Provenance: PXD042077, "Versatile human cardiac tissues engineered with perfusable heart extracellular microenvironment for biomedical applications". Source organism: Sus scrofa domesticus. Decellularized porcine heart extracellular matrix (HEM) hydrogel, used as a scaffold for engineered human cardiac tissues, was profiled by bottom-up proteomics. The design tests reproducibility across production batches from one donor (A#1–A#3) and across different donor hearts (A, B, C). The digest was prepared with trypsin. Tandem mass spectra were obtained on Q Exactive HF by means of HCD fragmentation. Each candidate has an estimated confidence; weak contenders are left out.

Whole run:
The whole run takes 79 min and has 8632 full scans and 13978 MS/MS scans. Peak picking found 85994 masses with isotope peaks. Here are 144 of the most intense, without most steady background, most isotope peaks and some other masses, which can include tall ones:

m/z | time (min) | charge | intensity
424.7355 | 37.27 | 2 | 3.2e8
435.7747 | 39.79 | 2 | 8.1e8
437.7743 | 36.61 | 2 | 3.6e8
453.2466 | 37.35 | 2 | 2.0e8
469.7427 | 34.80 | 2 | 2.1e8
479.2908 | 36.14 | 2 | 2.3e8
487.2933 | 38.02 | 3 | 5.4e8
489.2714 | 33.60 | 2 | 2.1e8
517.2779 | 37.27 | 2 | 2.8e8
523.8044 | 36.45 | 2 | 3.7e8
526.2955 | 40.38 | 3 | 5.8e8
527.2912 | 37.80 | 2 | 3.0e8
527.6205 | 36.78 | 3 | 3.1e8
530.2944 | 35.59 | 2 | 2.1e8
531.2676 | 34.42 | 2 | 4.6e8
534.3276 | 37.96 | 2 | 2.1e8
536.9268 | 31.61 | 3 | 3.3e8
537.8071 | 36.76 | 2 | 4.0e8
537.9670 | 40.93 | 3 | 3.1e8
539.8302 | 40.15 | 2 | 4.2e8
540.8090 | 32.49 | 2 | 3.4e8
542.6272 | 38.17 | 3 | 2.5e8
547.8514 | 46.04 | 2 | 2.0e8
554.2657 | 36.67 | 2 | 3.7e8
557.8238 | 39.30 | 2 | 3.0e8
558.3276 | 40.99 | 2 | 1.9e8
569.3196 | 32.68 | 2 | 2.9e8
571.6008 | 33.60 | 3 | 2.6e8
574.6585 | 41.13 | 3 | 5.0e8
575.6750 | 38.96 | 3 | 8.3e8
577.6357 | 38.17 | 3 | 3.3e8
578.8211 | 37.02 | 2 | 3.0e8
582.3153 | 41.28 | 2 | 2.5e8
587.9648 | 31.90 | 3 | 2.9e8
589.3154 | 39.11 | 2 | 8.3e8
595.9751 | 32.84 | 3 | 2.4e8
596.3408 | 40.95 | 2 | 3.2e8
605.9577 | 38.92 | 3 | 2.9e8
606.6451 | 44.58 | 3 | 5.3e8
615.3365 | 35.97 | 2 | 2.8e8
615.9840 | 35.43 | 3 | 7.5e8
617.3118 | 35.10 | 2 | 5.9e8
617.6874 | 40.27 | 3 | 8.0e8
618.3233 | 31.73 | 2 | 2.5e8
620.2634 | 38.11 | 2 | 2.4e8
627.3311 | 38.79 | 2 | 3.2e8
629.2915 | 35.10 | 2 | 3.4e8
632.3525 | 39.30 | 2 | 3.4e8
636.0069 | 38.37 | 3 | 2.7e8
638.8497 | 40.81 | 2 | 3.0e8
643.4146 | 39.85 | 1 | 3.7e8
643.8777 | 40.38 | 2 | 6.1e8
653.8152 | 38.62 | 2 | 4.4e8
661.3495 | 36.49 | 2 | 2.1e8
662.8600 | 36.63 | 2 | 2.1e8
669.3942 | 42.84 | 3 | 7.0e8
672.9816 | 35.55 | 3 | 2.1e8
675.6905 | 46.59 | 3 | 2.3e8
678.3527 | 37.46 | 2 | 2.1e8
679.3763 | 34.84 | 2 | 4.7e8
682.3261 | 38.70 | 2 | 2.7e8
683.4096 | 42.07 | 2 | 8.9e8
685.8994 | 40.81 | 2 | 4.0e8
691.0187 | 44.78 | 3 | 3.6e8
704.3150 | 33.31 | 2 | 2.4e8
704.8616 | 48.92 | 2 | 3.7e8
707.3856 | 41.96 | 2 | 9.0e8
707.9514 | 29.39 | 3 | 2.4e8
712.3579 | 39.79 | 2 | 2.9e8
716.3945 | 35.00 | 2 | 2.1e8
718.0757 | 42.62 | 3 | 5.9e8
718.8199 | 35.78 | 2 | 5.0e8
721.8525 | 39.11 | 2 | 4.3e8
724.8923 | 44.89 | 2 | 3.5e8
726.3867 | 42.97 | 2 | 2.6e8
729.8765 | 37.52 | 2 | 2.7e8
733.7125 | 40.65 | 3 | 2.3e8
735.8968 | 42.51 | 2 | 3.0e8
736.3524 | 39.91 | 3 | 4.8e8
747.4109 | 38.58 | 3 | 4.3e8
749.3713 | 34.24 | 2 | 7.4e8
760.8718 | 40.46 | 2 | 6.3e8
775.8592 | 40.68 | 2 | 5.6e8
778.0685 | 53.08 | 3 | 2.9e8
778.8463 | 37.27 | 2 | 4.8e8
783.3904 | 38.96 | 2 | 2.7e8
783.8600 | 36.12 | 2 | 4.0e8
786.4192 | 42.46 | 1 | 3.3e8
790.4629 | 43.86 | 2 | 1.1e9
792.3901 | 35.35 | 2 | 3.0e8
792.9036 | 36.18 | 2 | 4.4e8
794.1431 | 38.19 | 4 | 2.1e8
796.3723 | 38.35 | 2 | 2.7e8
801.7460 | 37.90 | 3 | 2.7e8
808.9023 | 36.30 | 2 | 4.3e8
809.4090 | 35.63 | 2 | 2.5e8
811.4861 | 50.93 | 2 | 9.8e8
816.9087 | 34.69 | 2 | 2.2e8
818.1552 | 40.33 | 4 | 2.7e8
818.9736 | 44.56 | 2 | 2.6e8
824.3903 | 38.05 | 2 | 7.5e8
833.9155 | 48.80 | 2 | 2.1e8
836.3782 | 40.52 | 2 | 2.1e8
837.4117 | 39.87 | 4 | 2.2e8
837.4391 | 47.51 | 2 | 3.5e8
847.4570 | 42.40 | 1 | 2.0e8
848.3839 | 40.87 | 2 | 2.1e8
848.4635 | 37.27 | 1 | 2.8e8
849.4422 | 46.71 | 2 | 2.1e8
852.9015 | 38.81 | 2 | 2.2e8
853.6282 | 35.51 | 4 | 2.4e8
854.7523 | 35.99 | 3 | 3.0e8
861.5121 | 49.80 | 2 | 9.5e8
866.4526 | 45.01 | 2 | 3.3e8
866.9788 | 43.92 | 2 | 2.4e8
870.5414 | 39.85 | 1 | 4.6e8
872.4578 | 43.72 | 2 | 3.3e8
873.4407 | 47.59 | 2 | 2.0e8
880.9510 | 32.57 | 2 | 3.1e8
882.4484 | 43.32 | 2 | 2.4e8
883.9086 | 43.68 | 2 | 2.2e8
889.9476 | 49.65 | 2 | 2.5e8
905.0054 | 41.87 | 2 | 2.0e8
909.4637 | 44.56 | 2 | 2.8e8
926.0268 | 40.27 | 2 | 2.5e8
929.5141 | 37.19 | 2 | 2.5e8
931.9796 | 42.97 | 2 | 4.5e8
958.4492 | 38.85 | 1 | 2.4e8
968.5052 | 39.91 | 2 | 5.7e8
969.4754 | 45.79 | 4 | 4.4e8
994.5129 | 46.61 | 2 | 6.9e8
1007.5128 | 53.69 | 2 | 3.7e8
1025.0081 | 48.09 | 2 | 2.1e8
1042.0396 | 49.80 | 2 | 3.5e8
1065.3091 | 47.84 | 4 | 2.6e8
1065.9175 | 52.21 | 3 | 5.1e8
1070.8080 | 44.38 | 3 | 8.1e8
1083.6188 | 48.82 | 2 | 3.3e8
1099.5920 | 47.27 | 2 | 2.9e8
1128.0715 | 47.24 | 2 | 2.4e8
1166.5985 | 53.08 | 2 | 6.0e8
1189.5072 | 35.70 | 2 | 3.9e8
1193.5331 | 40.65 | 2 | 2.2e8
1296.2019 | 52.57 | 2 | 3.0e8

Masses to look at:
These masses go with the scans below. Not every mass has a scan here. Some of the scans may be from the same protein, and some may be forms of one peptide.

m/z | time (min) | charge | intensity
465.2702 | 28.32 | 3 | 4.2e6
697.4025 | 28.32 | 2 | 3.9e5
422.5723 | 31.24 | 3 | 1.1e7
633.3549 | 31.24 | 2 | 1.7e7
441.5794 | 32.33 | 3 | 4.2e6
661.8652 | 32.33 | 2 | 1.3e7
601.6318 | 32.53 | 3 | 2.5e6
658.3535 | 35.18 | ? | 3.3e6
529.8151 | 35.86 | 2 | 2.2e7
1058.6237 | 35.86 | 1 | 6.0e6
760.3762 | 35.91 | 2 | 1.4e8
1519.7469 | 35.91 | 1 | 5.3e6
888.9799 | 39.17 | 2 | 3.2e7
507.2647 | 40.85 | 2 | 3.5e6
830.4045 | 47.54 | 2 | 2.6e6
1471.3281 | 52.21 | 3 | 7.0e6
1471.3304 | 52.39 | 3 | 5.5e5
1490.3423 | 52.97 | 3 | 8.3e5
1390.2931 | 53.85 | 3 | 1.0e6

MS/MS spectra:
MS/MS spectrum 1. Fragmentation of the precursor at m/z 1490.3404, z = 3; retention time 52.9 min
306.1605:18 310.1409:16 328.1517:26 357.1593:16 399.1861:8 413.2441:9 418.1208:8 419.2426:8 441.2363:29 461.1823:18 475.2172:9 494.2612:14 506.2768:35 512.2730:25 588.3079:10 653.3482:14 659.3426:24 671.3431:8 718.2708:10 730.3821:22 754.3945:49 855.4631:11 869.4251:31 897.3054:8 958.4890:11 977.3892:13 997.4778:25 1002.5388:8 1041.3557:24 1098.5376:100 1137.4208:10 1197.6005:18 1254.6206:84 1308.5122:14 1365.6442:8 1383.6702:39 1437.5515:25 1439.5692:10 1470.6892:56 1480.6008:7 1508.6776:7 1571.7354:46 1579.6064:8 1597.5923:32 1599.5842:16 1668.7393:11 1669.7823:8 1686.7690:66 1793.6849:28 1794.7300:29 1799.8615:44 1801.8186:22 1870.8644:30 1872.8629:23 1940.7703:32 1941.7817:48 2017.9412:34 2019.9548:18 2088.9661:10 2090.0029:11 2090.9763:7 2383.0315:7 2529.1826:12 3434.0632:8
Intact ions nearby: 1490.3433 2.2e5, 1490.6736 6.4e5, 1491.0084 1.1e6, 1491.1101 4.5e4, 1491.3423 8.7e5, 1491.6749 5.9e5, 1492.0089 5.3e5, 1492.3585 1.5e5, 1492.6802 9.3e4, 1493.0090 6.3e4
Candidates:
  (cam)-DKC(cam)PC(cam)C(cam)YGPLEC(cam)PVFPTELAFALDTSEGVTQDTFSLMR [about even, 45%]
  DK(cam)C(cam)PC(cam)C(cam)YGPLEC(cam)PVFPTELAFALDTSEGVTQDTFSLMR [less likely, 20%]
  D(cam)KC(cam)PC(cam)C(cam)YGPLEC(cam)PVFPTELAFALDTSEGVTQDTFSLMR [less likely, 10%]
  anything else [less likely, 25%]
Too few site-determining ions to place the modification firmly.
Source protein: Collagen alpha-3(VI) chain (COL6A3, A0A8D0XST9), if the peptide is right
Peak identities (top candidate):
306.1605: y2
310.1409: int. PTE-H2O
328.1517: int. PTE
357.1593: int. C(cam)PV
418.1208: int. C(cam)PC(cam)
419.2426: y3
441.2363: int. PTEL
461.1823: b3
475.2172: int. FPTE
506.2768: y4
512.2730: int. PTELA
653.3482: y5
659.3426: int. PTELAF
671.3431: int. PVFPTE
718.2708: b5
754.3945: y6
869.4251: y7
997.4778: y8
1041.3557: b7
1098.5376: y9
1197.6005: y10
1254.6206: y11
1308.5122: b10
1365.6442: y12-H2O
1383.6702: y12
1437.5515: b11
1470.6892: y13
1571.7354: y14
1579.6064: b12-H2O
1597.5923: b12
1668.7393: y15-H2O
1686.7690: y15
1793.6849: b14
1799.8615: y16
1870.8644: y17
1940.7703: b15
1941.7817: b15 iso1
2017.9412: y18
2088.9661: y19
2529.1826: y23

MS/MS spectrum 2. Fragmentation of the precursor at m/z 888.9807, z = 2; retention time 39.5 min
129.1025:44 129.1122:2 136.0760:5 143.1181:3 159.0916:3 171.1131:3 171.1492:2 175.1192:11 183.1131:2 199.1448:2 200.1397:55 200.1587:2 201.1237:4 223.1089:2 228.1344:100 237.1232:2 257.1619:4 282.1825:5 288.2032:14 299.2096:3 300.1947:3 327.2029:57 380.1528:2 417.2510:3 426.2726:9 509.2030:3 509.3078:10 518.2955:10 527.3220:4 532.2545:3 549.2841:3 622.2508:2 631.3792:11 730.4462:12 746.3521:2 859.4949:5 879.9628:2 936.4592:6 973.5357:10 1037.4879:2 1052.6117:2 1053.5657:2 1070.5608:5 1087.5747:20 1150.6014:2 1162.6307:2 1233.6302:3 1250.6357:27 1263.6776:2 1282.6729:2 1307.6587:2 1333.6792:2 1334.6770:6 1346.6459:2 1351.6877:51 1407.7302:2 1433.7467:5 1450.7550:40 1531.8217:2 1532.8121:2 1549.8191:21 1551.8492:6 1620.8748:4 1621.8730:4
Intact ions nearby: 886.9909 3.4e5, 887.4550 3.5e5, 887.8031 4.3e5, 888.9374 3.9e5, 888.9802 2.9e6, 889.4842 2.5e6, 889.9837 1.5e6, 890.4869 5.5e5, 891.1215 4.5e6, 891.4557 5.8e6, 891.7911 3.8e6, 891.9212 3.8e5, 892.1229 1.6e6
Candidates:
  (cam)-VAVVTYNNEVITEIR [highly likely, 85%]
  anything else [less likely, 15%]
Source protein: Collagen alpha-3(VI) chain (COL6A3, A0A8D0XST9)
Peak identities:
129.1025: a1
129.1122: imm(R)
136.0760: imm(Y)
143.1181: int. AV-CO
171.1131: int. AV
171.1492: int. VV-CO
175.1192: y1
183.1131: int. VT-H2O
199.1448: int. VV
200.1397: a2
201.1237: int. VT
228.1344: b2
282.1825: int. VVT-H2O
288.2032: y2
299.2096: a3
300.1947: int. VVT
327.2029: b3
417.2510: y3
426.2726: b4
509.3078: b5-H2O
518.2955: y4
527.3220: b5
631.3792: y5
730.4462: y6
859.4949: y7
973.5357: y8
1087.5747: y9
1250.6357: y10
1333.6792: y11-H2O
1351.6877: y11
1450.7550: y12
1531.8217: y13-H2O
1532.8121: y13-NH3
1549.8191: y13
1620.8748: y14
1621.8730: y14 iso1

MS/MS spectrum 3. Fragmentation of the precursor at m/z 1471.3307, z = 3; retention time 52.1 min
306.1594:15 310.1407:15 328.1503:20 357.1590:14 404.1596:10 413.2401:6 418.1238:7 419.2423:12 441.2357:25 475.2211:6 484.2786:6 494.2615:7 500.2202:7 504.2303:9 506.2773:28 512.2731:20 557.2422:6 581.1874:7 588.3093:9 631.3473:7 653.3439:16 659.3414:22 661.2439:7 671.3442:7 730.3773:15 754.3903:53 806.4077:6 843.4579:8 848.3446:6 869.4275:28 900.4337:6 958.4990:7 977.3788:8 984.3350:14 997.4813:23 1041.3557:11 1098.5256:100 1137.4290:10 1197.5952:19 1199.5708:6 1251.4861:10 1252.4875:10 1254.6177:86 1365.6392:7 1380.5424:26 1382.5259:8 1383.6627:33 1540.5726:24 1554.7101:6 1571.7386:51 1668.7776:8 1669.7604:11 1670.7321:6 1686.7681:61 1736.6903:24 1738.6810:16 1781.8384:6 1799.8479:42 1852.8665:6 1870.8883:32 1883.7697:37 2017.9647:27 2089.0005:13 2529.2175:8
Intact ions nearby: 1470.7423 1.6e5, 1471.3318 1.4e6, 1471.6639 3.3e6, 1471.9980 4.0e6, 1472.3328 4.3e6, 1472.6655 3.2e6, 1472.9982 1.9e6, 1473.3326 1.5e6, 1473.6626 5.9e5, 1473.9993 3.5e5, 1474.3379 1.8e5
Candidates:
  DKC(cam)PC(cam)C(cam)YGPLEC(cam)PVFPTELAFALDTSEGVTQDTFSLMR [almost certain, 99%]
Source protein: Collagen alpha-3(VI) chain (COL6A3, A0A8D0XST9)
Peak identities:
306.1594: y2
310.1407: int. PTE-H2O
328.1503: int. PTE
357.1590: int. C(cam)PV
404.1596: b3
418.1238: int. C(cam)PC(cam)
419.2423: y3
441.2357: int. PTEL
475.2211: int. FPTE
500.2202: int. PLEC(cam)
504.2303: int. C(cam)PVF
506.2773: y4
512.2731: int. PTELA
581.1874: int. PC(cam)C(cam)Y
653.3439: y5
659.3414: int. PTELAF
661.2439: b5
671.3442: int. PVFPTE
754.3903: y6
869.4275: y7
900.4337: y16^2+
984.3350: b7
997.4813: y8
1041.3557: b8
1098.5256: y9
1197.5952: y10
1251.4861: b10
1252.4875: b10 iso1
1254.6177: y11
1365.6392: y12-H2O
1380.5424: b11
1383.6627: y12
1540.5726: b12
1554.7101: y14-NH3
1571.7386: y14
1686.7681: y15
1736.6903: b14
1781.8384: y16-H2O
1799.8479: y16
1852.8665: y17-H2O
1870.8883: y17
1883.7697: b15
2017.9647: y18
2089.0005: y19
2529.2175: y23

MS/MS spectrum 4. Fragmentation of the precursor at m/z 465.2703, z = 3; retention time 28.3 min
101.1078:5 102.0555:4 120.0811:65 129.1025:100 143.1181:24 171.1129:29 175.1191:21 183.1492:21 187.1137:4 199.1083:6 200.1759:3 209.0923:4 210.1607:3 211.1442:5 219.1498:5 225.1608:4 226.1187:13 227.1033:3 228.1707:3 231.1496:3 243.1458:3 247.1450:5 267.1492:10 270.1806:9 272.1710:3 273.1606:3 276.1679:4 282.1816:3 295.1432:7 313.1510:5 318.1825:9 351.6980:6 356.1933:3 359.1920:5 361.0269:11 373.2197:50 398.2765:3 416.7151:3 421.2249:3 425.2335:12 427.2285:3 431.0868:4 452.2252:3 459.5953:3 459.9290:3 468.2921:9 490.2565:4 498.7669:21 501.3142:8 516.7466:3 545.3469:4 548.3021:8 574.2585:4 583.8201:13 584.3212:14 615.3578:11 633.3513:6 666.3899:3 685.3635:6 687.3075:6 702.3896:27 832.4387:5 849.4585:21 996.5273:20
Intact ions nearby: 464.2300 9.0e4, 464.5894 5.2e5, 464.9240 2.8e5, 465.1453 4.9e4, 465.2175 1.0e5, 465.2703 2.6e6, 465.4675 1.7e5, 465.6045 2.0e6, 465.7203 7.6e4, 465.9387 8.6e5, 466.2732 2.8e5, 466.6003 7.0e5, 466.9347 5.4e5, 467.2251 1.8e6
Candidates:
  KVAVFFSNKPTR [almost certain, 99%]
Source protein: Collagen alpha-3(VI) chain (COL6A3, A0A8D0XST9)
Peak identities:
101.1078: a1
120.0811: imm(F)
143.1181: int. VA-CO
171.1129: int. VA
175.1191: y1
187.1137: y3^2+
199.1083: int. PT
200.1759: a2
210.1607: b2-H2O
211.1442: b2-NH3
219.1498: int. VF-CO
228.1707: b2
243.1458: int. NK
247.1450: int. VF
267.1492: int. FF-CO
270.1806: int. VAV
276.1679: y2
282.1816: b3-NH3
295.1432: int. FF
318.1825: int. AVF
351.6980: y6^2+
356.1933: y3-NH3
373.2197: y3
398.2765: b4
416.7151: y7-NH3^2+
425.2335: y7^2+
427.2285: int. SNKP
459.5953: precursor-NH3^3+
459.9290: precursor-NH3^3+ iso1
490.2565: y8-NH3^2+
498.7669: y8^2+
501.3142: y4
545.3469: b5
548.3021: y9^2+
583.8201: y10^2+
584.3212: y10^2+ iso1
615.3578: y5
633.3513: y11^2+
685.3635: y6-NH3
702.3896: y6
832.4387: y7-NH3
849.4585: y7
996.5273: y8

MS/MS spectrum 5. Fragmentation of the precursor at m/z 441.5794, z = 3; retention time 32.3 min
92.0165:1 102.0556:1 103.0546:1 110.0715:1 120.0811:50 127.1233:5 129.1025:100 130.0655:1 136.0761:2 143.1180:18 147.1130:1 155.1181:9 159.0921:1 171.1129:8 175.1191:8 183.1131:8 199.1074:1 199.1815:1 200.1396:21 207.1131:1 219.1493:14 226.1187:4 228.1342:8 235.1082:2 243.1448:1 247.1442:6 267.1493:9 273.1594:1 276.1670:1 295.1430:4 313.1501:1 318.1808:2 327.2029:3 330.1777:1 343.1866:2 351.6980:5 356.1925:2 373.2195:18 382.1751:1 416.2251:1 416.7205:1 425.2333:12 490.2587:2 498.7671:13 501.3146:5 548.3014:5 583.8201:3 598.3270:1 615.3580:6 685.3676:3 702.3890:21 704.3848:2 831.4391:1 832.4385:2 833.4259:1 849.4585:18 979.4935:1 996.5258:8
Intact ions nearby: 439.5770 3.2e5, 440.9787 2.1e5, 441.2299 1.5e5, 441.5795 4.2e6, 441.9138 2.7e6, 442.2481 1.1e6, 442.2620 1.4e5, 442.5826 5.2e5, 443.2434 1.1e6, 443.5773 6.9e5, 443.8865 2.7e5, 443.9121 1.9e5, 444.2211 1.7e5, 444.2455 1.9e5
Relative to scan 4, the neutral mass is about 71.07 Da lighter. The peaks in common include that scan's y6, y6^2+, y7, y7^2+, y8, y8^2+, y9^2+ and y10^2+. Moved by the same mass: that scan's b4 to 327.2029 (b3 here).
Candidates:
  (cam)-VAVFFSNKPTR [highly likely, 90%]
Source protein: Collagen alpha-3(VI) chain (COL6A3, A0A8D0XST9)
Peak identities:
120.0811: imm(F)
129.1025: a1
143.1180: int. AV-CO
171.1129: int. AV
175.1191: y1
199.1074: int. PT
200.1396: a2
207.1131: int. FS-CO
219.1493: int. VF-CO
228.1342: b2
235.1082: int. FS
243.1448: int. NK
247.1442: int. VF
267.1493: int. FF-CO
276.1670: y2
295.1430: int. FF
318.1808: int. AVF
327.2029: b3
330.1777: int. SNK
343.1866: y6-NH3^2+
351.6980: y6^2+
356.1925: y3-NH3
373.2195: y3
382.1751: int. FFS
416.2251: y7-H2O^2+
416.7205: y7-NH3^2+
425.2333: y7^2+
490.2587: y8-NH3^2+
498.7671: y8^2+
501.3146: y4
548.3014: y9^2+
583.8201: y10^2+
598.3270: y5-NH3
615.3580: y5
685.3676: y6-NH3
702.3890: y6
832.4385: y7-NH3
849.4585: y7
979.4935: y8-NH3
996.5258: y8

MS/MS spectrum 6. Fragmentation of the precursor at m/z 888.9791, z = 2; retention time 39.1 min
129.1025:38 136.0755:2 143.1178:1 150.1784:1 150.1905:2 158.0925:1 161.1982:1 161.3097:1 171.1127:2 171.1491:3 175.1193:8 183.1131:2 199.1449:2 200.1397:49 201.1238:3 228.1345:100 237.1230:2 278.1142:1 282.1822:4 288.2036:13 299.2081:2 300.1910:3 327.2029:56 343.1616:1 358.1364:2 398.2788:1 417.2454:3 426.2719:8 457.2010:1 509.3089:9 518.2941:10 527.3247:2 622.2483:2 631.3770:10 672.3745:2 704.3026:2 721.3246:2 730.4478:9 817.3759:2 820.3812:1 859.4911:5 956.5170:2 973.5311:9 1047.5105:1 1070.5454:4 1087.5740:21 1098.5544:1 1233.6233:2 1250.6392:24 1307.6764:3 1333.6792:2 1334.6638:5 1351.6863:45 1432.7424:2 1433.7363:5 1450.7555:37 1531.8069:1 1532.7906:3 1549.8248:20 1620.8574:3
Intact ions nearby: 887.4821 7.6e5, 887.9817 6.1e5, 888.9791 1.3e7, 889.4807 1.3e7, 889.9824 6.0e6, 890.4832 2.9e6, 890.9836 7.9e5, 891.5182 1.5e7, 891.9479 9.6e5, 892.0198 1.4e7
The same precursor as scan 2 and at about the same time. Recurring here: scan 2's y7, y8, y9, y10, y11, y12, y13 and y14.
Candidates:
  (cam)-VAVVTYNNEVITEIR [highly likely, 85%]
  anything else [less likely, 15%]
Source protein: Collagen alpha-3(VI) chain (COL6A3, A0A8D0XST9)
Peak identities:
129.1025: a1
136.0755: imm(Y)
143.1178: int. AV-CO
158.0925: y1-NH3
171.1127: int. AV
171.1491: int. VV-CO
175.1193: y1
183.1131: int. VT-H2O
199.1449: int. VV
200.1397: a2
201.1238: int. VT
228.1345: b2
278.1142: int. YN
282.1822: int. VVT-H2O
288.2036: y2
299.2081: a3
300.1910: int. VVT
327.2029: b3
343.1616: int. NEV
358.1364: int. NNE
398.2788: a4
417.2454: y3
426.2719: b4
457.2010: int. NNEV
509.3089: b5-H2O
518.2941: y4
527.3247: b5
631.3770: y5
672.3745: b6-H2O
730.4478: y6
859.4911: y7
973.5311: y8
1047.5105: b9
1070.5454: y9-NH3
1087.5740: y9
1233.6233: y10-NH3
1250.6392: y10
1333.6792: y11-H2O
1334.6638: y11-NH3
1351.6863: y11
1432.7424: y12-H2O
1433.7363: y12-NH3
1450.7555: y12
1531.8069: y13-H2O
1532.7906: y13-NH3
1549.8248: y13
1620.8574: y14

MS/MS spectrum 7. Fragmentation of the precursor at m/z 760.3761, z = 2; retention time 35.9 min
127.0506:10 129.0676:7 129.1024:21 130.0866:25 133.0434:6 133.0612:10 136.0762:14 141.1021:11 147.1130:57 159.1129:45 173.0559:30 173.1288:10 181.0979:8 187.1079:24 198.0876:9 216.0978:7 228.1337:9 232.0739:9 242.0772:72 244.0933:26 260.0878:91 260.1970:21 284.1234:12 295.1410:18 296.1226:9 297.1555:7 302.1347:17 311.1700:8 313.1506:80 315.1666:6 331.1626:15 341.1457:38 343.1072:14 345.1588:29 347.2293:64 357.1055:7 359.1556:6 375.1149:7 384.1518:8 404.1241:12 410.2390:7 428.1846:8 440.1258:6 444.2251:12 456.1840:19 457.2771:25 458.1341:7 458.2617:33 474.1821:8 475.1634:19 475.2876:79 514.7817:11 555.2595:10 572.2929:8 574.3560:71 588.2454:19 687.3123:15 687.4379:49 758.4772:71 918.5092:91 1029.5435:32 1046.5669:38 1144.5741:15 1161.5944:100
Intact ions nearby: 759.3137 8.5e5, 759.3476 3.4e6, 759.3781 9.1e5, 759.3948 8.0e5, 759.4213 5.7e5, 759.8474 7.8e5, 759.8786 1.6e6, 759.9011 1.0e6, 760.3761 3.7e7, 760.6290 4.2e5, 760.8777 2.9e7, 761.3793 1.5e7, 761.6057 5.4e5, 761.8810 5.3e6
Candidates:
  GDSVDQC(cam)ALVQSIK [almost certain, 99%]
Source protein: Collagen alpha-3(VI) chain (COL6A3, A0A8D0XST9)
Peak identities:
129.1024: y1-H2O
130.0866: y1-NH3
133.0434: imm(C(cam))
147.1130: y1
159.1129: int. SV-CO
173.0559: b2
187.1079: int. SV
198.0876: int. QS-H2O
216.0978: int. QS
228.1337: int. VQ
232.0739: int. C(cam)A
242.0772: b3-H2O
244.0933: int. DQ
260.0878: b3
260.1970: y2
284.1234: int. DSV-H2O
297.1555: int. VQS-H2O
302.1347: int. DSV
315.1666: int. VQS
331.1626: a4
341.1457: b4-H2O
345.1588: int. C(cam)AL
347.2293: y3
359.1556: b4
404.1241: int. DQC(cam)
444.2251: int. C(cam)ALV
457.2771: y4-H2O
458.2617: y4-NH3
474.1821: b5
475.1634: int. DQC(cam)A
475.2876: y4
514.7817: y9-H2O^2+
572.2929: y10-H2O^2+
574.3560: y5
687.4379: y6
758.4772: y7
918.5092: y8
1029.5435: y9-NH3
1046.5669: y9
1144.5741: y10-NH3
1161.5944: y10

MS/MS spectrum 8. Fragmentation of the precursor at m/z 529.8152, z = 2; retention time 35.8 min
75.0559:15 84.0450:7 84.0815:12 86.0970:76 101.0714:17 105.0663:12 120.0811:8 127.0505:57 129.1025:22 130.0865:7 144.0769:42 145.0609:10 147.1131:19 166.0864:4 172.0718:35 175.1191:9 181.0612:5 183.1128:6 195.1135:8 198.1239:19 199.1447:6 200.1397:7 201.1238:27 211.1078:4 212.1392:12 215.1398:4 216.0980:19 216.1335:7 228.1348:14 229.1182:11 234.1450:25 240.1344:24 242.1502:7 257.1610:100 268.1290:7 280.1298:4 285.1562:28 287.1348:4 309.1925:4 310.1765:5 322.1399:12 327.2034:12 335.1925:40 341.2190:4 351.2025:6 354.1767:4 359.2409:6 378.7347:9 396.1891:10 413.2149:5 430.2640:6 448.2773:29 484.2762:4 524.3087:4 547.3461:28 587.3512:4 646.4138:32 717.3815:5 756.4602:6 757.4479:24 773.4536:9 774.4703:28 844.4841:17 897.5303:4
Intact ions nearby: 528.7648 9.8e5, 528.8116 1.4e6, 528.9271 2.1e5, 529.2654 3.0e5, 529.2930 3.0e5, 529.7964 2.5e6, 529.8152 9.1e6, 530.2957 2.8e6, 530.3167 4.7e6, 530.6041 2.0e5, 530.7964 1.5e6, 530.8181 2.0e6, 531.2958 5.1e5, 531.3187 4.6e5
Candidates:
  (cam)-NLQVVLTSK [highly likely, 85%]
  anything else [less likely, 15%]
Source protein: Collagen alpha-3(VI) chain (COL6A3, A0A8D0XST9)
Peak identities:
84.0450: imm(Q-NH3)
84.0815: imm(K-NH3)
86.0970: imm(L/I)
101.0714: imm(Q)
129.1025: y1-H2O
130.0865: y1-NH3
144.0769: a1
147.1131: y1
172.0718: b1
199.1447: int. VV
200.1397: int. QV-CO
215.1398: int. LT
216.1335: y2-H2O
228.1348: int. QV
234.1450: y2
242.1502: int. LQ
257.1610: a2
268.1290: b2-NH3
285.1562: b2
327.2034: int. QVV
335.1925: y3
341.2190: int. LQV
378.7347: y7-H2O^2+
396.1891: b3-NH3
413.2149: b3
430.2640: y4-H2O
448.2773: y4
547.3461: y5
646.4138: y6
756.4602: y7-H2O
757.4479: y7-NH3
774.4703: y7

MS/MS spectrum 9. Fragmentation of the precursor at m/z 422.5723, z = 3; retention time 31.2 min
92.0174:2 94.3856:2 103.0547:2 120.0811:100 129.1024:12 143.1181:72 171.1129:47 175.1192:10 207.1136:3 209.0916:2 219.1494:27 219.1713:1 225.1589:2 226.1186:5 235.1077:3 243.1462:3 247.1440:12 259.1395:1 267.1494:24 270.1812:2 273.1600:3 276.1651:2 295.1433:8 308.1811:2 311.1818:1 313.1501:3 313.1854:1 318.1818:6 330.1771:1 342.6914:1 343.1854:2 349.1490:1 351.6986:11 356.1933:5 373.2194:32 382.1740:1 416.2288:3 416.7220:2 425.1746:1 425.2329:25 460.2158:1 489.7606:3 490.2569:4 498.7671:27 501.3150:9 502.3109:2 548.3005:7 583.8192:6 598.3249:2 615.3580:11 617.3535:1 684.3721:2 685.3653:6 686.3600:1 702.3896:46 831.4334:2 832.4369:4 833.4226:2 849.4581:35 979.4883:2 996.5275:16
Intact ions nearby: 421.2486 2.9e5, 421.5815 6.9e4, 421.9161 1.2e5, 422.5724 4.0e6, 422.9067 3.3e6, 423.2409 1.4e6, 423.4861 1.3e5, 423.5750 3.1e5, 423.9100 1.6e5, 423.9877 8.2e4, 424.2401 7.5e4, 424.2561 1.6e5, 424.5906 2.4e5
Relative to scan 5, the neutral mass is about 57.02 Da lighter. The peaks in common include scan 5's y6, y6^2+, y7, y7^2+, y8, y8^2+, y9^2+ and y10^2+. Moved by the same mass: scan 5's b2 to 171.1129, b3 to 270.1812.
Candidates:
  VAVFFSNKPTR [almost certain, 99%]
Source protein: Collagen alpha-3(VI) chain (COL6A3, A0A8D0XST9)
Peak identities:
120.0811: imm(F)
143.1181: a2
171.1129: b2
175.1192: y1
207.1136: int. FS-CO
219.1494: int. VF-CO
235.1077: int. FS
243.1462: int. NK
247.1440: int. VF
259.1395: y2-NH3
267.1494: int. FF-CO
270.1812: b3
276.1651: y2
295.1433: int. FF
308.1811: y5^2+
318.1818: int. AVF
330.1771: int. SNK
342.6914: y6-H2O^2+
343.1854: y6-NH3^2+
349.1490: int. FSN
351.6986: y6^2+
356.1933: y3-NH3
373.2194: y3
382.1740: int. FFS
416.2288: y7-H2O^2+
416.7220: y7-NH3^2+
425.2329: y7^2+
489.7606: y8-H2O^2+
490.2569: y8-NH3^2+
498.7671: y8^2+
501.3150: y4
548.3005: y9^2+
583.8192: y10^2+
598.3249: y5-NH3
615.3580: y5
685.3653: y6-NH3
702.3896: y6
832.4369: y7-NH3
849.4581: y7
996.5275: y8

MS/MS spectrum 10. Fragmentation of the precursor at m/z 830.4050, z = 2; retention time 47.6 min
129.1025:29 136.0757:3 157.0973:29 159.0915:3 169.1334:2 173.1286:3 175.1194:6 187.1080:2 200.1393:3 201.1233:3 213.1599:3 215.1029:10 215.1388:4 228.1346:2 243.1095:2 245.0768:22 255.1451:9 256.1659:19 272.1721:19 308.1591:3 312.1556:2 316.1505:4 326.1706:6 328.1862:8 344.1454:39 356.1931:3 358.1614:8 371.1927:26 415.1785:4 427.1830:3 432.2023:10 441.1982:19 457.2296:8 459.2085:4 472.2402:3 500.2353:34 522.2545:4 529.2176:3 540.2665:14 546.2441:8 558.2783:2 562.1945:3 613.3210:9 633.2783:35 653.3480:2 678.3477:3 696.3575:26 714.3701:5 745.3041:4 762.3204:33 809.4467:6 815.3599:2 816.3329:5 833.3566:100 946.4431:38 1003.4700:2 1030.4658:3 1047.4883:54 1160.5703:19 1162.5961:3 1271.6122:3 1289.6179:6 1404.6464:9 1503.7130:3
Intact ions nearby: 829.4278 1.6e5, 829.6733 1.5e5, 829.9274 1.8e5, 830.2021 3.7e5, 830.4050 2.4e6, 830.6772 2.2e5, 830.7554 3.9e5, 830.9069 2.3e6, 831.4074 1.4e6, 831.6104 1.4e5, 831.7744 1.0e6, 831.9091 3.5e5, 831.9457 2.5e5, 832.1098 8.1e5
Candidates:
  (carb)-IVDELTIAESNC(cam)PR [highly likely, 90%]
Source protein: Collagen alpha-3(VI) chain (COL6A3, A0A8D0XST9)
Peak identities:
129.1025: a1
157.0973: b1
175.1194: y1
187.1080: int. VD-CO
215.1029: int. VD
215.1388: int. LT
245.0768: int. DE
255.1451: y2-NH3
256.1659: b2
272.1721: y2
344.1454: int. VDE
358.1614: int. DEL
371.1927: b3
415.1785: y3-NH3
432.2023: y3
457.2296: int. VDEL
459.2085: int. DELT
472.2402: a4
500.2353: b4
529.2176: y4-NH3
546.2441: y4
613.3210: b5
633.2783: y5
696.3575: b6-H2O
714.3701: b6
762.3204: y6
809.4467: b7-H2O
816.3329: y7-NH3
833.3566: y7
946.4431: y8
1030.4658: y9-NH3
1047.4883: y9
1160.5703: y10
1271.6122: y11-H2O
1289.6179: y11
1404.6464: y12
1503.7130: y13

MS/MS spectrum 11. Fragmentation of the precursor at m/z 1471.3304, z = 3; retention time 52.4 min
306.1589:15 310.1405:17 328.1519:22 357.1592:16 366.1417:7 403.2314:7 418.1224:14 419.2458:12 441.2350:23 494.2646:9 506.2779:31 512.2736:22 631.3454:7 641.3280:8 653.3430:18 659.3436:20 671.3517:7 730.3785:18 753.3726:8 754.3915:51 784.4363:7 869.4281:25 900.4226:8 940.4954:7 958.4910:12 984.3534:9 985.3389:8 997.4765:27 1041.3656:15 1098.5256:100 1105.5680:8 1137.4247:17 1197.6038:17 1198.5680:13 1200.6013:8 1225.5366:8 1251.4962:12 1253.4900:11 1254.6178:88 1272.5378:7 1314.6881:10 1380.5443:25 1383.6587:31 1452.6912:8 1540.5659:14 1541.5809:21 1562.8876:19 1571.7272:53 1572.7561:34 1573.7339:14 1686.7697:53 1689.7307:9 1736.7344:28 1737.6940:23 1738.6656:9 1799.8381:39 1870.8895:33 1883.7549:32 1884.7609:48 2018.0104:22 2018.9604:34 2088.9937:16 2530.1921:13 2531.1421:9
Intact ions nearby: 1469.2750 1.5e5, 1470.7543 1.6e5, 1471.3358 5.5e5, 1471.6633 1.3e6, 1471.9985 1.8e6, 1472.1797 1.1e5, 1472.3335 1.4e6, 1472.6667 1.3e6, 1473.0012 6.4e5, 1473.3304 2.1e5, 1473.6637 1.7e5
Same precursor as scan 3 and at about the same time. Recurring here: that scan's y11, y12, y14, y15, y16, y16^2+, y17 and y19.
Candidates:
  DKC(cam)PC(cam)C(cam)YGPLEC(cam)PVFPTELAFALDTSEGVTQDTFSLMR [almost certain, 99%]
Source protein: Collagen alpha-3(VI) chain (COL6A3, A0A8D0XST9)
Peak identities:
306.1589: y2
310.1405: int. PTE-H2O
328.1519: int. PTE
357.1592: int. C(cam)PV
403.2314: int. LAFA
418.1224: int. C(cam)PC(cam)
419.2458: y3
441.2350: int. PTEL
506.2779: y4
512.2736: int. PTELA
653.3430: y5
659.3436: int. PTELAF
754.3915: y6
869.4281: y7
900.4226: y16^2+
984.3534: b7
997.4765: y8
1041.3656: b8
1098.5256: y9
1197.6038: y10
1251.4962: b10
1254.6178: y11
1380.5443: b11
1383.6587: y12
1452.6912: y13-H2O
1540.5659: b12
1541.5809: b12 iso1
1571.7272: y14
1572.7561: y28-NH3^2+
1686.7697: y15
1799.8381: y16
1870.8895: y17
1883.7549: b15
1884.7609: b15 iso1
2088.9937: y19

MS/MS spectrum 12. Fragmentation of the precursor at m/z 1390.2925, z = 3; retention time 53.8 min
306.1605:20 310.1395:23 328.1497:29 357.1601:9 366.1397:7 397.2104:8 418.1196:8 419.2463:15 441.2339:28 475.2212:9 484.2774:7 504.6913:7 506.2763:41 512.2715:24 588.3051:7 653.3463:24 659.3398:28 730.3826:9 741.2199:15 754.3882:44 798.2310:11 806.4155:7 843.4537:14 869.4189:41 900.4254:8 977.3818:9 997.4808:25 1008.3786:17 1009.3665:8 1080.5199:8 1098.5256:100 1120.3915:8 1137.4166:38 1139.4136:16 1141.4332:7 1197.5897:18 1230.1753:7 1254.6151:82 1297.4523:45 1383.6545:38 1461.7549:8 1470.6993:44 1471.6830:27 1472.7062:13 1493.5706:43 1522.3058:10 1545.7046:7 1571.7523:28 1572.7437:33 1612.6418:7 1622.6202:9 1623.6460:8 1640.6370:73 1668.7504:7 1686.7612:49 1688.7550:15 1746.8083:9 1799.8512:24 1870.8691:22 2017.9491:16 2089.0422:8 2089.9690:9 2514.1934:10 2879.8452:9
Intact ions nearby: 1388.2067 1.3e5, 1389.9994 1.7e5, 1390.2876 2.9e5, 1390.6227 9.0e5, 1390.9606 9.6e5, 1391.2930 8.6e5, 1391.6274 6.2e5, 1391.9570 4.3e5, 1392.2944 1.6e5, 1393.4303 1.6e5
Compared with scan 11, the neutral mass is about 243.11 Da lighter. Recurring here: scan 11's y10, y11, y12, y14, y15, y16, y16^2+ and y17. Shifted by that mass: that scan's b10 to 1008.3786 (b8 here), b11 to 1137.4166 (b9 here), b12 to 1297.4523 (b10 here), b15 to 1640.6370 (b13 here).
Candidates:
  C(cam)PC(cam)C(cam)YGPLEC(cam)PVFPTELAFALDTSEGVTQDTFSLMR [almost certain, 99%]
Source protein: Collagen alpha-3(VI) chain (COL6A3, A0A8D0XST9)
Peak identities:
306.1605: y2
310.1395: int. PTE-H2O
328.1497: int. PTE
357.1601: int. C(cam)PV
397.2104: int. GPLE
418.1196: b3
419.2463: y3
441.2339: int. PTEL
475.2212: int. FPTE
506.2763: y4
512.2715: int. PTELA
653.3463: y5
659.3398: int. PTELAF
741.2199: b5
754.3882: y6
798.2310: b6
869.4189: y7
900.4254: y16^2+
997.4808: y8
1008.3786: b8
1080.5199: y9-H2O
1098.5256: y9
1137.4166: b9
1197.5897: y10
1254.6151: y11
1297.4523: b10
1383.6545: y12
1470.6993: y13
1493.5706: b12
1571.7523: y14
1572.7437: y28-NH3^2+
1612.6418: a13
1622.6202: b13-H2O
1640.6370: b13
1668.7504: y15-H2O
1686.7612: y15
1799.8512: y16
1870.8691: y17
2017.9491: y18

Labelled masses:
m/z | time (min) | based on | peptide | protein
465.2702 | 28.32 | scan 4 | KVAVFFSNKPTR | COL6A3
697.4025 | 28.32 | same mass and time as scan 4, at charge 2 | KVAVFFSNKPTR | COL6A3
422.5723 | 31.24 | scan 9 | VAVFFSNKPTR | COL6A3
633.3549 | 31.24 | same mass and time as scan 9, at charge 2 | VAVFFSNKPTR | COL6A3
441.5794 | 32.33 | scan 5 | (cam)-VAVFFSNKPTR | COL6A3
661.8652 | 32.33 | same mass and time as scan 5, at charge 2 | (cam)-VAVFFSNKPTR | COL6A3
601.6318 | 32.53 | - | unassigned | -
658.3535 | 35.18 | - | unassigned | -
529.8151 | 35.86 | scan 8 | (cam)-NLQVVLTSK | COL6A3
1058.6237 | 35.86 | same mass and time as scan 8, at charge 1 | (cam)-NLQVVLTSK | COL6A3
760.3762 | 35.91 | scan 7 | GDSVDQC(cam)ALVQSIK | COL6A3
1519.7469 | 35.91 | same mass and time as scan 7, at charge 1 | GDSVDQC(cam)ALVQSIK | COL6A3
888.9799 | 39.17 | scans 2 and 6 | (cam)-VAVVTYNNEVITEIR | COL6A3
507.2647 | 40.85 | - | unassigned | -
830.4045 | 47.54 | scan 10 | (carb)-IVDELTIAESNC(cam)PR | COL6A3
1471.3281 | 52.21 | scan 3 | DKC(cam)PC(cam)C(cam)YGPLEC(cam)PVFPTELAFALDTSEGVTQDTFSLMR | COL6A3
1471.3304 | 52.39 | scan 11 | DKC(cam)PC(cam)C(cam)YGPLEC(cam)PVFPTELAFALDTSEGVTQDTFSLMR | COL6A3
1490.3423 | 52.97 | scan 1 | (cam)-DKC(cam)PC(cam)C(cam)YGPLEC(cam)PVFPTELAFALDTSEGVTQDTFSLMR (only a guess) | COL6A3, if the peptide is right
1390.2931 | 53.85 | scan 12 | C(cam)PC(cam)C(cam)YGPLEC(cam)PVFPTELAFALDTSEGVTQDTFSLMR | COL6A3

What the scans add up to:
- Scans 2, 3, 4, 5, 6, 7, 8, 9, 10, 11 and 12: 8 peptides of Collagen alpha-3(VI) chain (COL6A3, A0A8D0XST9). These scans cover residues 2370-2421, 2427-2440, 2444-2458, 2474-2482 and 2509-2520 of its 3191 residues. Scan 1 may belong here too.